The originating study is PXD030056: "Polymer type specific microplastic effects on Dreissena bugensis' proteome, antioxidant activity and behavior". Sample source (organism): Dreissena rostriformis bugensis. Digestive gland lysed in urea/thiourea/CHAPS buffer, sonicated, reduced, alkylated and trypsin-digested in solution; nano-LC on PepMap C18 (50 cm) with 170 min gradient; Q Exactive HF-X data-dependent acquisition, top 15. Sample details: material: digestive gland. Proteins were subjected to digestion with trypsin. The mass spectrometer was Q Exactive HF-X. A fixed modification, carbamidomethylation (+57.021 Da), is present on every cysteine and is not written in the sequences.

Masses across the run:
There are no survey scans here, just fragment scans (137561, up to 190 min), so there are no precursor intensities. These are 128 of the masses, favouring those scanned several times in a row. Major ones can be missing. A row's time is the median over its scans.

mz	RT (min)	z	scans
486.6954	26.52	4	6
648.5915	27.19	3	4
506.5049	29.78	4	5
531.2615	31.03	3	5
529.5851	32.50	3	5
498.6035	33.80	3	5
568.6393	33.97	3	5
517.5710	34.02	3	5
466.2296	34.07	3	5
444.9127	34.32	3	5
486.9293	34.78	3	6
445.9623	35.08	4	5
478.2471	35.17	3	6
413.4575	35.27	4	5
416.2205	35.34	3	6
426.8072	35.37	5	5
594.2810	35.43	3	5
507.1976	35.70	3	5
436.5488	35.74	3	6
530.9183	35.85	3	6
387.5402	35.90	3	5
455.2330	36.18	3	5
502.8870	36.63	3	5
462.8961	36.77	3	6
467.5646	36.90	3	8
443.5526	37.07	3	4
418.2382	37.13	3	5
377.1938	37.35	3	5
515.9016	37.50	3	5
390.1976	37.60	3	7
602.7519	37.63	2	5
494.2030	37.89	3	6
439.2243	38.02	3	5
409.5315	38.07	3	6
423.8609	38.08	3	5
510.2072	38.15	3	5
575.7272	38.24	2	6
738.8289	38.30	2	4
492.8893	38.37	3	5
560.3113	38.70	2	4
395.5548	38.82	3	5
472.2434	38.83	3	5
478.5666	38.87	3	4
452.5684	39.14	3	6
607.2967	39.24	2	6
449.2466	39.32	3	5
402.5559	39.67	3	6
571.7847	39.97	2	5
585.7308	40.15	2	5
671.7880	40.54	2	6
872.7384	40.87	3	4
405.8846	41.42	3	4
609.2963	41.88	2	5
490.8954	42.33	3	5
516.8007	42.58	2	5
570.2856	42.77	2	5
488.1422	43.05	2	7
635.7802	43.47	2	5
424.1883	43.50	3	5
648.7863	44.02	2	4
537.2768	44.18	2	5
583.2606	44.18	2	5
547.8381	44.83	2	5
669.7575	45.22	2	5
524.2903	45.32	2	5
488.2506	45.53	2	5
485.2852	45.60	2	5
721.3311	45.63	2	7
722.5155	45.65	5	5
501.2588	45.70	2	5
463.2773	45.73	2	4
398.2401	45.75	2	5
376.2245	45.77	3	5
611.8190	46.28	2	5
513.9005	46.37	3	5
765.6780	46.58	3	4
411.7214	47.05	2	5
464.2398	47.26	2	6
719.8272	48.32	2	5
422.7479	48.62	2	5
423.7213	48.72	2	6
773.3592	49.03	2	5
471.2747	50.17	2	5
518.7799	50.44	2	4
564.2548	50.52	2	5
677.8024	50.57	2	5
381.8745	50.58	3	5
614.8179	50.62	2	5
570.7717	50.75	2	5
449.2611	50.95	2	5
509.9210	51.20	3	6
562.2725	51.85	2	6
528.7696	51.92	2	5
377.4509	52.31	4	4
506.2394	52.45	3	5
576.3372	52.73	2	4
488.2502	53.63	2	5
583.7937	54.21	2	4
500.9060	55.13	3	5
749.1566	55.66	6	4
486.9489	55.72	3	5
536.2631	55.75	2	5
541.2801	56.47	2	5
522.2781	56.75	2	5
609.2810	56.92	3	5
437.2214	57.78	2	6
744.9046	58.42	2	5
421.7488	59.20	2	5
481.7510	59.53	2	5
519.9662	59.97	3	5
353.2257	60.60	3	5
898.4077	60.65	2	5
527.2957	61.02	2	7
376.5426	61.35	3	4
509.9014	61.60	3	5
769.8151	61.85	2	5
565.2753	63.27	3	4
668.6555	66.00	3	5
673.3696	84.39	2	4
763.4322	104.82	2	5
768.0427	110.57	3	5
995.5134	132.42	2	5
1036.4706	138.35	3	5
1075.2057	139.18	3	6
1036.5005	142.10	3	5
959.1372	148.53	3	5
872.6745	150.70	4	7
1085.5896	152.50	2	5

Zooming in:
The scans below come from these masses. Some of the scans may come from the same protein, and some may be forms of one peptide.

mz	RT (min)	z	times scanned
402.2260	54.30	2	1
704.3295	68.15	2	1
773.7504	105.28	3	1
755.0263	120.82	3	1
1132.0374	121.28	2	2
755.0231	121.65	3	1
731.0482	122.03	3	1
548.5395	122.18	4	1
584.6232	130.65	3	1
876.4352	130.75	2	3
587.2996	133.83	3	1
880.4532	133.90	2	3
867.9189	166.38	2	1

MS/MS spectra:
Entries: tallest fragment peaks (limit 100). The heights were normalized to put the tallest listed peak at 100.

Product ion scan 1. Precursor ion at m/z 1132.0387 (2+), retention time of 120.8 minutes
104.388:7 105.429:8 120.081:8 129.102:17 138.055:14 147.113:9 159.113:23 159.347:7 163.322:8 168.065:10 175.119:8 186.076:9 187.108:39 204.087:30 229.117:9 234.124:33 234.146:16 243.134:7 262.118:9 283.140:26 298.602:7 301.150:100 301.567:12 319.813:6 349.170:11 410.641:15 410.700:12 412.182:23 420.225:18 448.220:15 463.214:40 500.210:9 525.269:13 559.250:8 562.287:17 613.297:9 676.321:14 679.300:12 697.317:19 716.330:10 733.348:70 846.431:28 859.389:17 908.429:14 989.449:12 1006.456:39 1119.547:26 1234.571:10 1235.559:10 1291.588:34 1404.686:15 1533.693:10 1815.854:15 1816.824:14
Best match: SVNFPANELGDICIGNVNDSK
Match confidence: very high
Next best: none
Protein: Uncharacterized protein (DPMN_062442, A0A9D4C8T1, Dreissena polymorpha)
Peak annotations: {"immonium F": 120.081, "y1-H2O+": 129.102, "y1+": 147.113, "a2+": 159.113, "b2+": 187.108, "internal DI": 229.117, "internal NF-CO": 234.124, "y2+": 234.146, "internal EL": 243.134, "internal NF": 262.118, "b3-H2O+": 283.140, "b3+": 301.150, "y3+": 349.170, "internal PANE": 412.182, "a4+": 420.225, "b4+": 448.220, "y4+": 463.214, "internal PANEL": 525.269, "y5+": 562.287, "y6+": 676.321, "y7-NH3+": 716.330, "y7+": 733.348, "y8+": 846.431, "b8+": 859.389, "y17++": 908.429, "y9-NH3+": 989.449, "y9+": 1006.456, "y10+": 1119.547, "y11+": 1234.571, "y12+": 1291.588, "y13+": 1404.686, "y17+": 1815.854}

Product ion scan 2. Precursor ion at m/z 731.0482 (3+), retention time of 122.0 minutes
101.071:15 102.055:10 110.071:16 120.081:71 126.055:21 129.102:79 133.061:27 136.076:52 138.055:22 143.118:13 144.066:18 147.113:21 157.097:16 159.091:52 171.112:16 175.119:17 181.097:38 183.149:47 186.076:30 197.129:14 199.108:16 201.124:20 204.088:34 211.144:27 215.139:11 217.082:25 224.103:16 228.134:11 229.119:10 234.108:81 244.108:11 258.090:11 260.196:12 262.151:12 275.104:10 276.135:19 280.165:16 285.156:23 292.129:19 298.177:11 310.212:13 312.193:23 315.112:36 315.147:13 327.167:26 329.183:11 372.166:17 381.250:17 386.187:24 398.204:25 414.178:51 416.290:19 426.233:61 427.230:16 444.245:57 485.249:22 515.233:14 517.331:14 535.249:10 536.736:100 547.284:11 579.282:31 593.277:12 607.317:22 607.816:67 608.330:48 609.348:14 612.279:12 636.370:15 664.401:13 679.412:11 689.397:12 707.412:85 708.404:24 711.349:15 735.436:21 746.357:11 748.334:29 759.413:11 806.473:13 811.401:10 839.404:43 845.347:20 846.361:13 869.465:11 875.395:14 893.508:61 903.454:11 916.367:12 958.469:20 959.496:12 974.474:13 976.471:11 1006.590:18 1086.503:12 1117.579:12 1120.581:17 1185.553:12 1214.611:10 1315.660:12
Best match: GVFKDTHGDDLLSAAFTGVLK
Match confidence: very high
Next best: none
Protein: Uncharacterized protein (DPMN_062442, A0A9D4C8T1, Dreissena polymorpha)
Peak annotations: {"immonium H": 110.071, "immonium F": 120.081, "a2+": 129.102, "y1+": 147.113, "b2+": 157.097, "y2+": 260.196, "y4+": 416.290, "y5+": 517.331, "b10++": 536.736, "b5+": 547.284, "b11++": 593.277, "y12-NH3++": 609.348, "y6+": 664.401, "y7+": 735.436, "y8+": 806.473, "y9+": 893.508, "y10+": 1006.590, "b11+": 1185.553}

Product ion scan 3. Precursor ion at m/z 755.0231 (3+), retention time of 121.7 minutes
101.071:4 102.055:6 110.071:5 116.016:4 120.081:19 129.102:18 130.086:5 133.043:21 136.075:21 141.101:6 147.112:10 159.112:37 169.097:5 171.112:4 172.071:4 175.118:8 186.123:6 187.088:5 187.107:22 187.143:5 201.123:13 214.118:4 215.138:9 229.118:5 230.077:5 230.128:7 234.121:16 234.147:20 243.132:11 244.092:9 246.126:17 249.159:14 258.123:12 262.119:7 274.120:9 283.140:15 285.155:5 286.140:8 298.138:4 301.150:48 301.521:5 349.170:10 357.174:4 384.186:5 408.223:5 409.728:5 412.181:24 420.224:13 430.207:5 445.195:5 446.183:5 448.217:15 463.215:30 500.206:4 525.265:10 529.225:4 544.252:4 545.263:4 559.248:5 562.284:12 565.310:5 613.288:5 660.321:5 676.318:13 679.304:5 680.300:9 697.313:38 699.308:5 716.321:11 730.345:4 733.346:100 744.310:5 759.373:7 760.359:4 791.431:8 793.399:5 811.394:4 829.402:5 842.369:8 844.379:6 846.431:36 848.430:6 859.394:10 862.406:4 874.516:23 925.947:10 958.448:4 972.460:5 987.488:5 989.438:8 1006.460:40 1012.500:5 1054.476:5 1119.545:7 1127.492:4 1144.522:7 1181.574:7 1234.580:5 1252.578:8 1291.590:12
Same neutral mass as scan 1, at another charge. Shared peaks include that scan's y5+, y6+, y7+, y8+, y9+, y10+, y11+ and y12+.
Best match: SVNFPANELGDICIGNVNDSK
Match confidence: very high
Next best: none
Protein: Uncharacterized protein (DPMN_062442, A0A9D4C8T1, Dreissena polymorpha)
Peak annotations: {"immonium E": 102.055, "immonium F": 120.081, "y1-H2O+": 129.102, "y1-NH3+": 130.086, "immonium C(cam)": 133.043, "y1+": 147.112, "a2+": 159.112, "b2-H2O+": 169.097, "internal LG": 171.112, "internal GN": 172.071, "internal VN-CO": 186.123, "b2+": 187.107, "internal DI-CO": 201.123, "internal VN": 214.118, "internal EL-CO": 215.138, "internal DI": 229.118, "internal ND": 230.077, "internal NF-CO": 234.121, "y2+": 234.147, "internal EL": 243.132, "internal NE": 244.092, "internal IC-CO": 246.126, "internal NF": 262.119, "internal IC": 274.120, "b3-H2O+": 283.140, "internal IGN": 285.155, "internal LGD": 286.140, "b3+": 301.150, "y3+": 349.170, "internal NEL": 357.174, "internal PANE": 412.181, "a4+": 420.224, "b4-H2O+": 430.207, "y4-NH3+": 446.183, "b4+": 448.217, "y4+": 463.215, "internal PANEL": 525.265, "b5+": 545.263, "y5+": 562.284, "y6+": 676.318, "y7-NH3+": 716.321, "b7+": 730.345, "y7+": 733.346, "y8-NH3+": 829.402, "b8-NH3+": 842.369, "y8+": 846.431, "b8+": 859.394, "b9+": 972.460, "y9-NH3+": 989.438, "y9+": 1006.460, "y10+": 1119.545, "b11-NH3+": 1127.492, "b11+": 1144.522, "y11+": 1234.580, "y12+": 1291.590}

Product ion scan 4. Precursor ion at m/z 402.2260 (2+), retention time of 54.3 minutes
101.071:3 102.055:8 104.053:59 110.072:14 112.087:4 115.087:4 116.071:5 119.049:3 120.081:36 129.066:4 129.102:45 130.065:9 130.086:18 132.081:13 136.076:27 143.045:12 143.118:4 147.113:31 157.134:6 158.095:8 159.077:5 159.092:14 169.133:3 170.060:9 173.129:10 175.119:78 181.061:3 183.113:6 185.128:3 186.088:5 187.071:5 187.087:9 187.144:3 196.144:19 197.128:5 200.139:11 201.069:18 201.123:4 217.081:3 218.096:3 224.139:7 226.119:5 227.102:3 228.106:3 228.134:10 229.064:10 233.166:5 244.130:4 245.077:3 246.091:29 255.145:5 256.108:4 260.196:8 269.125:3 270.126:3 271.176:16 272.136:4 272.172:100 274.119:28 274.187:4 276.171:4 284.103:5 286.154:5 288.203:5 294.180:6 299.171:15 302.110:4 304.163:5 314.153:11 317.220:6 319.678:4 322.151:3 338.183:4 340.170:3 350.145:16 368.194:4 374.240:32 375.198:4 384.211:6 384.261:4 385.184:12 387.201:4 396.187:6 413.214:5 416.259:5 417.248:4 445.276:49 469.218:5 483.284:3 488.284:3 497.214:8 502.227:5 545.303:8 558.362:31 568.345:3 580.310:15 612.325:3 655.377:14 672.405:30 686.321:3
Best match: MNIAGGIK
Match confidence: very high
Next best: none
Protein: Uncharacterized protein (DPMN_062442, A0A9D4C8T1, Dreissena polymorpha)
Peak annotations: {"immonium M": 104.053, "y1-H2O+": 129.102, "y1-NH3+": 130.086, "y1+": 147.113, "internal AGG": 186.088, "a2+": 218.096, "internal GGI": 228.134, "b2-NH3+": 229.064, "b2+": 246.091, "y2+": 260.196, "internal NIA": 299.171, "y3+": 317.220, "y4+": 374.240, "y5+": 445.276, "b5-H2O+": 469.218, "y6+": 558.362, "y7-NH3+": 655.377, "y7+": 672.405}

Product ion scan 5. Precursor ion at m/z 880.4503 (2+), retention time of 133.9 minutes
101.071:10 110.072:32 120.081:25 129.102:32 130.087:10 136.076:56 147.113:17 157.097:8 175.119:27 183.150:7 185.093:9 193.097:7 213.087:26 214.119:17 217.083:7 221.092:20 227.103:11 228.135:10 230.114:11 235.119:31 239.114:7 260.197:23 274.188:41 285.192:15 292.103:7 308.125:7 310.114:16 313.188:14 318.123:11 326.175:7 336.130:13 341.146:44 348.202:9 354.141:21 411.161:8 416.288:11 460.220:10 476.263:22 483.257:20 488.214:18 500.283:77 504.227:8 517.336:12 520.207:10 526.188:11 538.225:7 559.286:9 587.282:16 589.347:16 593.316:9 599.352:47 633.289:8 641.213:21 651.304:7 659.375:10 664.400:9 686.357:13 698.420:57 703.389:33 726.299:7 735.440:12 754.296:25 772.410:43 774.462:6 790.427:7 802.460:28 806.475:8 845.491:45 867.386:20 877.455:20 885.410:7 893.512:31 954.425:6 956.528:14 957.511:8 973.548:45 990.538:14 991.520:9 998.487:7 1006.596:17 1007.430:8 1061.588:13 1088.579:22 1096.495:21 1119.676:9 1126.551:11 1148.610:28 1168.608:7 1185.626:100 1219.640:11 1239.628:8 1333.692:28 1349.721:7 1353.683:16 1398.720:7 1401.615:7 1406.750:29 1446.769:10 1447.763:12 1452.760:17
Relative to scan 2, this peptide measures about 431.24 Da lighter. The peaks in common include that scan's y2+, y4+, y5+, y6+, y7+, y8+, y9+ and y10+.
Best match: DTHGDDLLSAAFTGVLK
Match confidence: very high
Next best: none
Protein: Uncharacterized protein (DPMN_062442, A0A9D4C8T1, Dreissena polymorpha)
Peak annotations: {"immonium H": 110.072, "immonium F": 120.081, "y1-H2O+": 129.102, "y1-NH3+": 130.087, "y1+": 147.113, "b2+": 217.083, "internal SAA": 230.114, "y2+": 260.197, "internal HGD": 310.114, "b3-H2O+": 336.130, "b3+": 354.141, "b4+": 411.161, "y4+": 416.288, "b10-H2O++": 504.227, "y5+": 517.336, "b5+": 526.188, "b6+": 641.213, "y6+": 664.400, "y7+": 735.440, "b7+": 754.296, "y15++": 772.410, "y8+": 806.475, "b8+": 867.386, "y9+": 893.512, "b9+": 954.425, "y10+": 1006.596, "b10-H2O+": 1007.430, "b11+": 1096.495, "y11+": 1119.676, "y13+": 1349.721, "b14+": 1401.615, "y14+": 1406.750}
Likely also present: YGSETIPHLQINVPDQFVVPEVR (3+), giving y1+ 175.119, b2+ 221.092, y2+ 274.188, b3+ 308.125, y4+ 500.283, y5+ 599.352, y6+ 698.420, y7+ 845.491, b8+ 885.410, y8+ 973.548, y9+ 1088.579, b10+ 1126.551, y10+ 1185.626, b12+ 1353.683

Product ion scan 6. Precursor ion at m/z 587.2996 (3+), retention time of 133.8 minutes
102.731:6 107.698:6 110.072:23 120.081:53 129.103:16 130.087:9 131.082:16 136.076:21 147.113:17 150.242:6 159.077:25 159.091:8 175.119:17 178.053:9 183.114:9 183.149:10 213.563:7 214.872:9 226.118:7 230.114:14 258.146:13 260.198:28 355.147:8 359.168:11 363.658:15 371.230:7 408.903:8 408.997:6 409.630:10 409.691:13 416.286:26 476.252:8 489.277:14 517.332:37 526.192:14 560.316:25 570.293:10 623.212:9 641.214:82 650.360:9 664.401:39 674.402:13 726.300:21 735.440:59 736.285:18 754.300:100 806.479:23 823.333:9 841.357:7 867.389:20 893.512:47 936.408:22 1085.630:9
The same neutral mass as scan 5, in a different charge state and at about the same time. The peaks in common include that scan's y1+, y2+, y4+, y5+, y6+, y7+, y8+ and y9+.
Best match: DTHGDDLLSAAFTGVLK
Match confidence: very high
Next best: none
Protein: Uncharacterized protein (DPMN_062442, A0A9D4C8T1, Dreissena polymorpha)
Peak annotations: {"immonium H": 110.072, "immonium F": 120.081, "y1-H2O+": 129.103, "y1-NH3+": 130.087, "internal SA-CO": 131.082, "y1+": 147.113, "internal SA": 159.077, "internal SAA": 230.114, "internal TGV": 258.146, "y2+": 260.198, "internal TGVL": 371.230, "y4+": 416.286, "y5+": 517.332, "b5+": 526.192, "b6-H2O+": 623.212, "b6+": 641.214, "y6+": 664.401, "a7+": 726.300, "y7+": 735.440, "b7-H2O+": 736.285, "b7+": 754.300, "y8+": 806.479, "b8+": 867.389, "y9+": 893.512, "b9-H2O+": 936.408}

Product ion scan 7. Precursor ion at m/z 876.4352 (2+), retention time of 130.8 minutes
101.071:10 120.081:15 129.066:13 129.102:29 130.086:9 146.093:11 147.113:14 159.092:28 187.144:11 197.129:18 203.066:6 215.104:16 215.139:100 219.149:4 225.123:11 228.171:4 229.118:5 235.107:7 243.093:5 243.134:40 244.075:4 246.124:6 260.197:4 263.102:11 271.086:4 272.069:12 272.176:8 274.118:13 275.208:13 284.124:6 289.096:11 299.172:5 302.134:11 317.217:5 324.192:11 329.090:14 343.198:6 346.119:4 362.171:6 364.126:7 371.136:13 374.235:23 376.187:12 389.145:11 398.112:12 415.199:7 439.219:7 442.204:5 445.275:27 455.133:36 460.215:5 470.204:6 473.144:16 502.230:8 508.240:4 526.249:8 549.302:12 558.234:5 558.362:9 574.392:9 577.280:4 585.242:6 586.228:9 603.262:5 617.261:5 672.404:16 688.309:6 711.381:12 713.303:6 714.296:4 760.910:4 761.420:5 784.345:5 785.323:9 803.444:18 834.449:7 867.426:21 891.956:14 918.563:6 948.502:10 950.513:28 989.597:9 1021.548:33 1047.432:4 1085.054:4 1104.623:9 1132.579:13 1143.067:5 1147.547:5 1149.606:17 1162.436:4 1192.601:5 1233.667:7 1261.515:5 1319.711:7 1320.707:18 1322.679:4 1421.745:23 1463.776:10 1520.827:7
Compared with scan 4, the neutral mass is about 948.42 Da heavier. Shared peaks include that scan's y1+, y2+, y3+, y4+, y5+, y6+ and y7+.
Best match: QCGSGLQAFMNIAGGIK
Match confidence: very high
Next best: none
Protein: Uncharacterized protein (DPMN_062442, A0A9D4C8T1, Dreissena polymorpha)
Peak annotations: {"a1+": 101.071, "immonium F": 120.081, "y1-H2O+": 129.102, "y1-NH3+": 130.086, "y1+": 147.113, "y2+": 260.197, "b2-H2O+": 271.086, "b2-NH3+": 272.069, "b2+": 289.096, "internal GLQ": 299.172, "y3+": 317.217, "b3-NH3+": 329.090, "b3+": 346.119, "y4+": 374.235, "y5+": 445.275, "b5-NH3+": 473.144, "y6+": 558.362, "b6-H2O+": 585.242, "b6-NH3+": 586.228, "b6+": 603.262, "y7+": 672.404, "b7-H2O+": 713.303, "b8-H2O+": 784.345, "b8-NH3+": 785.323, "y8+": 803.444, "prec-H2O++": 867.426, "y9+": 950.513, "y10+": 1021.548, "y11-NH3+": 1132.579, "y11+": 1149.606, "y13+": 1319.711, "y15+": 1463.776}

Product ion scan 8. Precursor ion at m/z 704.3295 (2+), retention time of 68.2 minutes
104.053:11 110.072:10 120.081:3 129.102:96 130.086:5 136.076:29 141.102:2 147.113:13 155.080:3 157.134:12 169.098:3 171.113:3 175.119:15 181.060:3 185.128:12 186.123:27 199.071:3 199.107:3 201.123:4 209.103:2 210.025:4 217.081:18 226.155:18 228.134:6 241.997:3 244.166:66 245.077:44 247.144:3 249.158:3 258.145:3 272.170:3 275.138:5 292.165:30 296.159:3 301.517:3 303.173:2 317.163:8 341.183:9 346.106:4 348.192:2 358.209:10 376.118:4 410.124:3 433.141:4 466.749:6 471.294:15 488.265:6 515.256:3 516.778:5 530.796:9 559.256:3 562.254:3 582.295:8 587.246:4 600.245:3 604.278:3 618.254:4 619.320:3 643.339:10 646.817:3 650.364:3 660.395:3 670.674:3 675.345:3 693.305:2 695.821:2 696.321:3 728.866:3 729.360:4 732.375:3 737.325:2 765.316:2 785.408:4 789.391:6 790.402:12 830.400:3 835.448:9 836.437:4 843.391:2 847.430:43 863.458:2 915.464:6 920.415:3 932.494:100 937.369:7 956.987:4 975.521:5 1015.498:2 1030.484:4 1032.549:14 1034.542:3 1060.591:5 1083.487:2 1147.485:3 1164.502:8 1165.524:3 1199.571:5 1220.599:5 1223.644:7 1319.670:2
Best match: DEMGKGFGDLNPK
Match confidence: very high
Next best: none
Protein: Uncharacterized protein (DPMN_062442, A0A9D4C8T1, Dreissena polymorpha)
Peak annotations: {"immonium M": 104.053, "immonium F": 120.081, "y1-H2O+": 129.102, "y1-NH3+": 130.086, "y1+": 147.113, "a2+": 217.081, "y2-H2O+": 226.155, "y2+": 244.166, "b2+": 245.077, "internal MGK": 317.163, "y3-NH3+": 341.183, "y3+": 358.209, "b3+": 376.118, "b4+": 433.141, "y4+": 471.294, "y9++": 488.265, "y10++": 516.778, "y11++": 582.295, "b6-H2O+": 600.245, "b6+": 618.254, "y6+": 643.339, "y12++": 646.817, "prec-NH3++": 695.821, "prec-NH3++ 13C": 696.321, "a7+": 737.325, "b7+": 765.316, "y7+": 790.402, "y8-NH3+": 830.400, "y8+": 847.430, "b9+": 937.369, "y9+": 975.521, "y10+": 1032.549, "b11-NH3+": 1147.485, "b11+": 1164.502}

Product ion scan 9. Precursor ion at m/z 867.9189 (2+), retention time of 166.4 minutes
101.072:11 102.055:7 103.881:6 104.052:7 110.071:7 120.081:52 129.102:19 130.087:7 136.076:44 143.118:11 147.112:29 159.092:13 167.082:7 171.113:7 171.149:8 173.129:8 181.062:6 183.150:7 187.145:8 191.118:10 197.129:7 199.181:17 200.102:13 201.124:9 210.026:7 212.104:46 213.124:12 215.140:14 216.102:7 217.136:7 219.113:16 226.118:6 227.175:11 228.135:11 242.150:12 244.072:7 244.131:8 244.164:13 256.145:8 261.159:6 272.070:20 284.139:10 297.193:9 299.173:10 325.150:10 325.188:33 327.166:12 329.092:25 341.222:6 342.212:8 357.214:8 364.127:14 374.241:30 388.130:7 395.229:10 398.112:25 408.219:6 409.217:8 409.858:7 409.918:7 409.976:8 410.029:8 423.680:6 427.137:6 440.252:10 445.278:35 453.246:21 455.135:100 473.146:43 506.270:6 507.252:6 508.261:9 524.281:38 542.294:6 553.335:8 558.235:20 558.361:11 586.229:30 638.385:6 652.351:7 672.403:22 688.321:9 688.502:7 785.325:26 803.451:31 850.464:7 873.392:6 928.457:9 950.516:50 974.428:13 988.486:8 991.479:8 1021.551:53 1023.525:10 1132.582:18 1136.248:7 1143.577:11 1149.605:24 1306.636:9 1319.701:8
Compared with scan 7, the neutral mass is about 17.03 Da lighter. Recurring here: scan 7's y5+, y6+, y7+, y8+, y9+, y10+, y11+ and y13+. Shifted by that mass: scan 7's b2+ to 272.070, b3+ to 329.092, b6+ to 586.229.
Best match: (-17.03)-QCGSGLQAFMNIAGGIK
Match confidence: very high
Next best: none
Protein: Uncharacterized protein (DPMN_062442, A0A9D4C8T1, Dreissena polymorpha)
Peak annotations: {"immonium Q": 101.072, "immonium M": 104.052, "immonium F": 120.081, "y1-H2O+": 129.102, "y1-NH3+": 130.087, "internal GL-CO": 143.118, "y1+": 147.112, "internal GL": 171.113, "internal AF-CO": 191.118, "internal QA": 200.102, "internal AF": 219.113, "internal NI": 228.135, "internal LQ": 242.150, "a2+": 244.072, "b2+": 272.070, "internal GLQ": 299.173, "b3+": 329.092, "y4-NH3+": 357.214, "y4+": 374.241, "b4-H2O+": 398.112, "y5+": 445.278, "b5-H2O+": 455.135, "b5+": 473.146, "a6+": 558.235, "y6+": 558.361, "b6+": 586.229, "y7+": 672.403, "b8+": 785.325, "y8+": 803.451, "y9+": 950.516, "y10+": 1021.551, "y11-NH3+": 1132.582, "y11+": 1149.605, "y13+": 1319.701}

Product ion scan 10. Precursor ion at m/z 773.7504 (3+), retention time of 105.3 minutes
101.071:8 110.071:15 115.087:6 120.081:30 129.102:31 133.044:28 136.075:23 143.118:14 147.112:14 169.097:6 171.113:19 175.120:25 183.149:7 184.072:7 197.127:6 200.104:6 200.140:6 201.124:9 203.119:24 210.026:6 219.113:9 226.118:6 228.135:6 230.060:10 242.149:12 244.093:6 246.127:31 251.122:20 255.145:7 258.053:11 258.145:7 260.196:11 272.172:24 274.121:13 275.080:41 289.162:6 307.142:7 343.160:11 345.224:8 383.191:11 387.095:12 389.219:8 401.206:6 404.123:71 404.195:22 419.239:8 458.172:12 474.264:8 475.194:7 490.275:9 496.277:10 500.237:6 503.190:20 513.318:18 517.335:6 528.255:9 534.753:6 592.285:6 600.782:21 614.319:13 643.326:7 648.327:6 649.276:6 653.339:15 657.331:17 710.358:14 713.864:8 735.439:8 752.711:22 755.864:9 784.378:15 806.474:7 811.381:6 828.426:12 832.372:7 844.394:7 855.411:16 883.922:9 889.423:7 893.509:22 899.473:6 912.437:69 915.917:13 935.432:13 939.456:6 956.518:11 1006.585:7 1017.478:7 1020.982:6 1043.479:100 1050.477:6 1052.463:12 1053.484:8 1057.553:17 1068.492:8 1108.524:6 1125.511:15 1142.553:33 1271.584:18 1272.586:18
Against scan 2, the neutral mass is about 128.11 Da heavier. Shared peaks include scan 2's y1+, y2+, y5+, y7+, y8+, y9+ and y10+. Moved by the same mass, divided by the ion's charge: that scan's b10++ to 600.782 (b11++ here), b11++ to 657.331 (b12++ here).
Best match: KGVFKDTHGDDLLSAAFTGVLK
Match confidence: high
Next best: none
Protein: Uncharacterized protein (DPMN_062442, A0A9D4C8T1, Dreissena polymorpha)
Peak annotations: {"immonium H": 110.071, "immonium F": 120.081, "y1-H2O+": 129.102, "y1+": 147.112, "b2-NH3+": 169.097, "y2+": 260.196, "b5-NH3++": 272.172, "y5+": 517.335, "b10-NH3++": 534.753, "b11++": 600.782, "b12-H2O++": 648.327, "b12++": 657.331, "b13++": 713.864, "y7+": 735.439, "b15-NH3++": 784.378, "y8+": 806.474, "b16++": 828.426, "y9+": 893.509, "y10+": 1006.585, "b10-NH3+": 1068.492}

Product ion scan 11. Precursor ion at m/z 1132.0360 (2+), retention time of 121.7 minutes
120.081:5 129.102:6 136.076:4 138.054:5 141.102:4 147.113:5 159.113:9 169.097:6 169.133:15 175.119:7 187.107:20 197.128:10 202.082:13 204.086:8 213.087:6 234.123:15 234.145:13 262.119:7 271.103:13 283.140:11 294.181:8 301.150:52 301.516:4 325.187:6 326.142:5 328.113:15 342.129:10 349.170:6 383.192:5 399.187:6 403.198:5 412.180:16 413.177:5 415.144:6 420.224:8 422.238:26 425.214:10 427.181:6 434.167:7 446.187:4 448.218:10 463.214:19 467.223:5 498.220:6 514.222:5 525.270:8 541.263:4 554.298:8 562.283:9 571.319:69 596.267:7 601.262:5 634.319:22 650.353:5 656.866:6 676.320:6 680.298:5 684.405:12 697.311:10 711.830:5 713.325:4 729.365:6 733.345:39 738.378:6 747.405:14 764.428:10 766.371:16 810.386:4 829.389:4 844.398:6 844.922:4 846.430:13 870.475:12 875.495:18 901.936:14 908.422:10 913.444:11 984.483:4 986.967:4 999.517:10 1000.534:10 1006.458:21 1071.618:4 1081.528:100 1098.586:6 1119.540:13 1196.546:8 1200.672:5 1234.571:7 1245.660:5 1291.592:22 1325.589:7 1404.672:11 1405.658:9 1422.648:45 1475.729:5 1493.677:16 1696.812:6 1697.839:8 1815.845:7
Same precursor as scan 1. The peaks in common include scan 1's y8+, y9+, y10+, y11+, y12+, y13+, y17+ and y17++.
Best match: SVNFPANELGDICIGNVNDSK
Match confidence: very high
Next best: none
Protein: Uncharacterized protein (DPMN_062442, A0A9D4C8T1, Dreissena polymorpha)
Peak annotations: {"immonium F": 120.081, "y1-H2O+": 129.102, "y1+": 147.113, "a2+": 159.113, "b2-H2O+": 169.097, "b2+": 187.107, "y2+": 234.145, "b3-H2O+": 283.140, "b3+": 301.150, "y3+": 349.170, "internal PANE": 412.180, "a4+": 420.224, "y4-NH3+": 446.187, "b4+": 448.218, "y4+": 463.214, "y5+": 562.283, "y6+": 676.320, "b7-NH3+": 713.325, "y7+": 733.345, "y8+": 846.430, "y17++": 908.422, "y9+": 1006.458, "y10+": 1119.540, "y11+": 1234.571, "y12+": 1291.592, "y13+": 1404.672, "y17+": 1815.845}

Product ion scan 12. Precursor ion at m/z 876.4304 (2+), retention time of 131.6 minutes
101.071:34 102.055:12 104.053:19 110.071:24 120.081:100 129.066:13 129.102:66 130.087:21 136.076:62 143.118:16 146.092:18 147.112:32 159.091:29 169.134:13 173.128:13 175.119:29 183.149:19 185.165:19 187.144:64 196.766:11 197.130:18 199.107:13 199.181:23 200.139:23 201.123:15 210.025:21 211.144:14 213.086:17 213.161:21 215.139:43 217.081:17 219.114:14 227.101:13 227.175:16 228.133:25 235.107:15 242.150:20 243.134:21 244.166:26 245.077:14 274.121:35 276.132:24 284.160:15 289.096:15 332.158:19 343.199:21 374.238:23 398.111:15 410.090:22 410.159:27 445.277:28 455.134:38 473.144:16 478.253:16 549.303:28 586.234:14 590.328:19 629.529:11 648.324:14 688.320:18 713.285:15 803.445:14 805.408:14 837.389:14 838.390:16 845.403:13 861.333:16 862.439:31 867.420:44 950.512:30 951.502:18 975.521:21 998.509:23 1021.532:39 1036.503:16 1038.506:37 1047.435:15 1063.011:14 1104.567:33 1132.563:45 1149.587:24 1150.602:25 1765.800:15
Same precursor as scan 7. The peaks in common include scan 7's b2+, y1+, y4+, y5+, y8+, y9+, y10+ and y11+.
Best match: QCGSGLQAFMNIAGGIK
Match confidence: very high
Next best: none
Protein: Uncharacterized protein (DPMN_062442, A0A9D4C8T1, Dreissena polymorpha)
Peak annotations: {"a1+": 101.071, "immonium M": 104.053, "immonium F": 120.081, "y1-H2O+": 129.102, "y1-NH3+": 130.087, "y1+": 147.112, "internal GGI": 228.133, "internal IAG": 242.150, "b2+": 289.096, "y4+": 374.238, "y5+": 445.277, "b5-NH3+": 473.144, "b6-NH3+": 586.234, "y8+": 803.445, "prec-H2O++": 867.420, "y9+": 950.512, "y10+": 1021.532, "y11-NH3+": 1132.563, "y11+": 1149.587}

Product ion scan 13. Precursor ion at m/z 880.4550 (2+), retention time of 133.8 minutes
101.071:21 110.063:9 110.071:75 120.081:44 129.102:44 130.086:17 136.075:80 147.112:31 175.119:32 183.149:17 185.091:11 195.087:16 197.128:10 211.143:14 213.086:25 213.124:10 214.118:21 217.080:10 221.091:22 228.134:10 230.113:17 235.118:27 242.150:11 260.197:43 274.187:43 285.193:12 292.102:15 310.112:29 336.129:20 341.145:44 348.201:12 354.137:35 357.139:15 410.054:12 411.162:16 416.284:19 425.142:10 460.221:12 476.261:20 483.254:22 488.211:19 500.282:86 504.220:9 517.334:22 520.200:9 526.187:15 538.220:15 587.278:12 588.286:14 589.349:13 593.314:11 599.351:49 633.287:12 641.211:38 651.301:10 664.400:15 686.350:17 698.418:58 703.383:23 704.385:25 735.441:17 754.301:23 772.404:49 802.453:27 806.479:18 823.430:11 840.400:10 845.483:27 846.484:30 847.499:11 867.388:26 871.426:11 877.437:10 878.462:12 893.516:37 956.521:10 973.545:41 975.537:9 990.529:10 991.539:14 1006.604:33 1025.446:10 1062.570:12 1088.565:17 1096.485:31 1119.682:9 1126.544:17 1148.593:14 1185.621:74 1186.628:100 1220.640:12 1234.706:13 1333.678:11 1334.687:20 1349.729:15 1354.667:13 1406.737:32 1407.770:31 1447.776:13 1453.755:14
Same precursor as scan 5 and at about the same time. Shared peaks include scan 5's y7+, y8+, y9+, y10+, y11+, y13+, y14+ and y15++.
Best match: DTHGDDLLSAAFTGVLK
Match confidence: high
Next best: none
Protein: Uncharacterized protein (DPMN_062442, A0A9D4C8T1, Dreissena polymorpha)
Peak annotations: {"immonium H": 110.071, "immonium F": 120.081, "y1-H2O+": 129.102, "y1-NH3+": 130.086, "y1+": 147.112, "b2+": 217.080, "internal SAA": 230.113, "y2+": 260.197, "internal HGD": 310.112, "b3-H2O+": 336.129, "b3+": 354.137, "b4+": 411.162, "y4+": 416.284, "internal HGDD": 425.142, "b10-H2O++": 504.220, "y5+": 517.334, "b5+": 526.187, "b6+": 641.211, "y6+": 664.400, "y7+": 735.441, "b7+": 754.301, "y15++": 772.404, "y8+": 806.479, "b8+": 867.388, "prec-H2O++": 871.426, "y9+": 893.516, "y10+": 1006.604, "b10+": 1025.446, "b11+": 1096.485, "y11+": 1119.682, "y12+": 1234.706, "y13+": 1349.729, "y14+": 1406.737}
Likely also present: YGSETIPHLQINVPDQFVVPEVR (3+), giving y1+ 175.119, b2+ 221.091, y2+ 274.187, y4+ 500.282, y5+ 599.351, b6+ 651.301, y6+ 698.418, y7+ 845.483, y8+ 973.545, y9+ 1088.565, b10+ 1126.544, y10+ 1185.621

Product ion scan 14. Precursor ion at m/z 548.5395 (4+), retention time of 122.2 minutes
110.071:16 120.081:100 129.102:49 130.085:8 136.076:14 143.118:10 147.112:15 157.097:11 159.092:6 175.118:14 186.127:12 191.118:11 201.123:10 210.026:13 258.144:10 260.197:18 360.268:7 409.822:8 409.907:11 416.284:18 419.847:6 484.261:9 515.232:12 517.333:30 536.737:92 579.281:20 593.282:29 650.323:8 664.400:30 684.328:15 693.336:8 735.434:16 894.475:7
The same neutral mass as scan 2, in a different charge state and at about the same time. The peaks in common include that scan's b10++, b11++, y1+, y2+, y4+, y5+, y6+ and y7+.
Best match: GVFKDTHGDDLLSAAFTGVLK
Match confidence: very high
Next best: none
Protein: Uncharacterized protein (DPMN_062442, A0A9D4C8T1, Dreissena polymorpha)
Peak annotations: {"immonium H": 110.071, "immonium F": 120.081, "a2+": 129.102, "y1-NH3+": 130.085, "y1+": 147.112, "b2+": 157.097, "internal LS": 201.123, "internal TGV": 258.144, "y2+": 260.197, "y4+": 416.284, "y5+": 517.333, "b10++": 536.737, "b11++": 593.282, "y6+": 664.400, "b13-H2O++": 684.328, "b13++": 693.336, "y7+": 735.434}

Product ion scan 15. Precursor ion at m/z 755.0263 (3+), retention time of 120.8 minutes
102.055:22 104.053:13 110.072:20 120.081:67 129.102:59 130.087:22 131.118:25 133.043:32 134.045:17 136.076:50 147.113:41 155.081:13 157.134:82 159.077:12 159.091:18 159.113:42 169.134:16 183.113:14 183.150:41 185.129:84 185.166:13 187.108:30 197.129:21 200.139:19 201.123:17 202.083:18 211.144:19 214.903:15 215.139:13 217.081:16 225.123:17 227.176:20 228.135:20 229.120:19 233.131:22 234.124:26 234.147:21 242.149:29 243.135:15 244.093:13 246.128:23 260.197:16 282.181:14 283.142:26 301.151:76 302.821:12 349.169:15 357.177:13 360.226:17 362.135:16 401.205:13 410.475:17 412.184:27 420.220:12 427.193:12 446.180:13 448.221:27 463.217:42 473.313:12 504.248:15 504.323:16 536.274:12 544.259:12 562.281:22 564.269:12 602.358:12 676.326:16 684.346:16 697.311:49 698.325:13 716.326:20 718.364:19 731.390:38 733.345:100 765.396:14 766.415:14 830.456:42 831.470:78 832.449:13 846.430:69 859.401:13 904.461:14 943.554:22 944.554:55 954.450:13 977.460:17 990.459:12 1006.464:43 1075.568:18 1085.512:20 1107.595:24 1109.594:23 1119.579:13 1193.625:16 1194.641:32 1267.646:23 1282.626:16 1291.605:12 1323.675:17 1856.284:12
Same neutral mass as scan 11, in a different charge state. Shared peaks include that scan's y3+, y4+, y5+, y6+, y7+, y8+, y9+ and y12+.
Best match: SVNFPANELGDICIGNVNDSK
Match confidence: very high
Next best: none
Protein: Uncharacterized protein (DPMN_062442, A0A9D4C8T1, Dreissena polymorpha)
Peak annotations: {"immonium E": 102.055, "immonium F": 120.081, "y1-H2O+": 129.102, "y1-NH3+": 130.087, "immonium C(cam)": 133.043, "y1+": 147.113, "a2+": 159.113, "b2+": 187.108, "y2+": 234.147, "b3-H2O+": 283.142, "b3+": 301.151, "y3+": 349.169, "internal NEL": 357.177, "internal PANE": 412.184, "y4-NH3+": 446.180, "b4+": 448.221, "y4+": 463.217, "y5+": 562.281, "y6+": 676.326, "y7-NH3+": 716.326, "y7+": 733.345, "y8+": 846.430, "b8+": 859.401, "b9-H2O+": 954.450, "y9+": 1006.464, "y12+": 1291.605}

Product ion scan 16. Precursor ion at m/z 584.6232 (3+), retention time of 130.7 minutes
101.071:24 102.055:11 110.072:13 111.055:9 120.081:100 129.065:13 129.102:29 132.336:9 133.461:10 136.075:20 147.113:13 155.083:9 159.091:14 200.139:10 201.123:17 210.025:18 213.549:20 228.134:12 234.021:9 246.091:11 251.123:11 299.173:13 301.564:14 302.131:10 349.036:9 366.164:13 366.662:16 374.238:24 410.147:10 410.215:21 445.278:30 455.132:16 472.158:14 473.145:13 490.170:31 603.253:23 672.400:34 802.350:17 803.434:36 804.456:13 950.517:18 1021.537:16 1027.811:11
The same neutral mass as scan 12, in a different charge state. Shared peaks include that scan's y1+, y4+, y5+, y8+, y9+ and y10+.
Best match: QCGSGLQAFMNIAGGIK
Match confidence: very high
Next best: none
Protein: Uncharacterized protein (DPMN_062442, A0A9D4C8T1, Dreissena polymorpha)
Peak annotations: {"a1+": 101.071, "immonium F": 120.081, "internal AG": 129.065, "y1-H2O+": 129.102, "y1+": 147.113, "internal NI-CO": 200.139, "internal NI": 228.134, "internal MN": 246.091, "y4+": 374.238, "y5+": 445.278, "b5-H2O+": 472.158, "b5-NH3+": 473.145, "b5+": 490.170, "b6+": 603.253, "y7+": 672.400, "b8+": 802.350, "y8+": 803.434, "y9+": 950.517, "y10+": 1021.537}

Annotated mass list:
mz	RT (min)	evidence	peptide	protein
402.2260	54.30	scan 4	MNIAGGIK	Uncharacterized protein (A0A9D4C8T1)
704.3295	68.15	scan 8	DEMGKGFGDLNPK	Uncharacterized protein (A0A9D4C8T1)
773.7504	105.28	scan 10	KGVFKDTHGDDLLSAAFTGVLK	Uncharacterized protein (A0A9D4C8T1)
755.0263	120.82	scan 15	SVNFPANELGDICIGNVNDSK	Uncharacterized protein (A0A9D4C8T1)
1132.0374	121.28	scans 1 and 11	SVNFPANELGDICIGNVNDSK	Uncharacterized protein (A0A9D4C8T1)
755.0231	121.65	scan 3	SVNFPANELGDICIGNVNDSK	Uncharacterized protein (A0A9D4C8T1)
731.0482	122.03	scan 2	GVFKDTHGDDLLSAAFTGVLK	Uncharacterized protein (A0A9D4C8T1)
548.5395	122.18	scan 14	GVFKDTHGDDLLSAAFTGVLK	Uncharacterized protein (A0A9D4C8T1)
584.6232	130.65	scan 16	QCGSGLQAFMNIAGGIK	Uncharacterized protein (A0A9D4C8T1)
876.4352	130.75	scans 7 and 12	QCGSGLQAFMNIAGGIK	Uncharacterized protein (A0A9D4C8T1)
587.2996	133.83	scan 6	DTHGDDLLSAAFTGVLK	Uncharacterized protein (A0A9D4C8T1)
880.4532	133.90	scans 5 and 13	DTHGDDLLSAAFTGVLK	Uncharacterized protein (A0A9D4C8T1)
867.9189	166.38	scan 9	(-17.03)-QCGSGLQAFMNIAGGIK	Uncharacterized protein (A0A9D4C8T1)

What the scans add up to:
- Scans 1, 2, 3, 4, 5, 6, 7, 8, 9, 10, 11, 12, 13, 14, 15 and 16: 7 peptides of Uncharacterized protein (DPMN_062442, A0A9D4C8T1, Dreissena polymorpha). These scans cover residues 54-96, 122-138 and 156-168 of its 424 residues.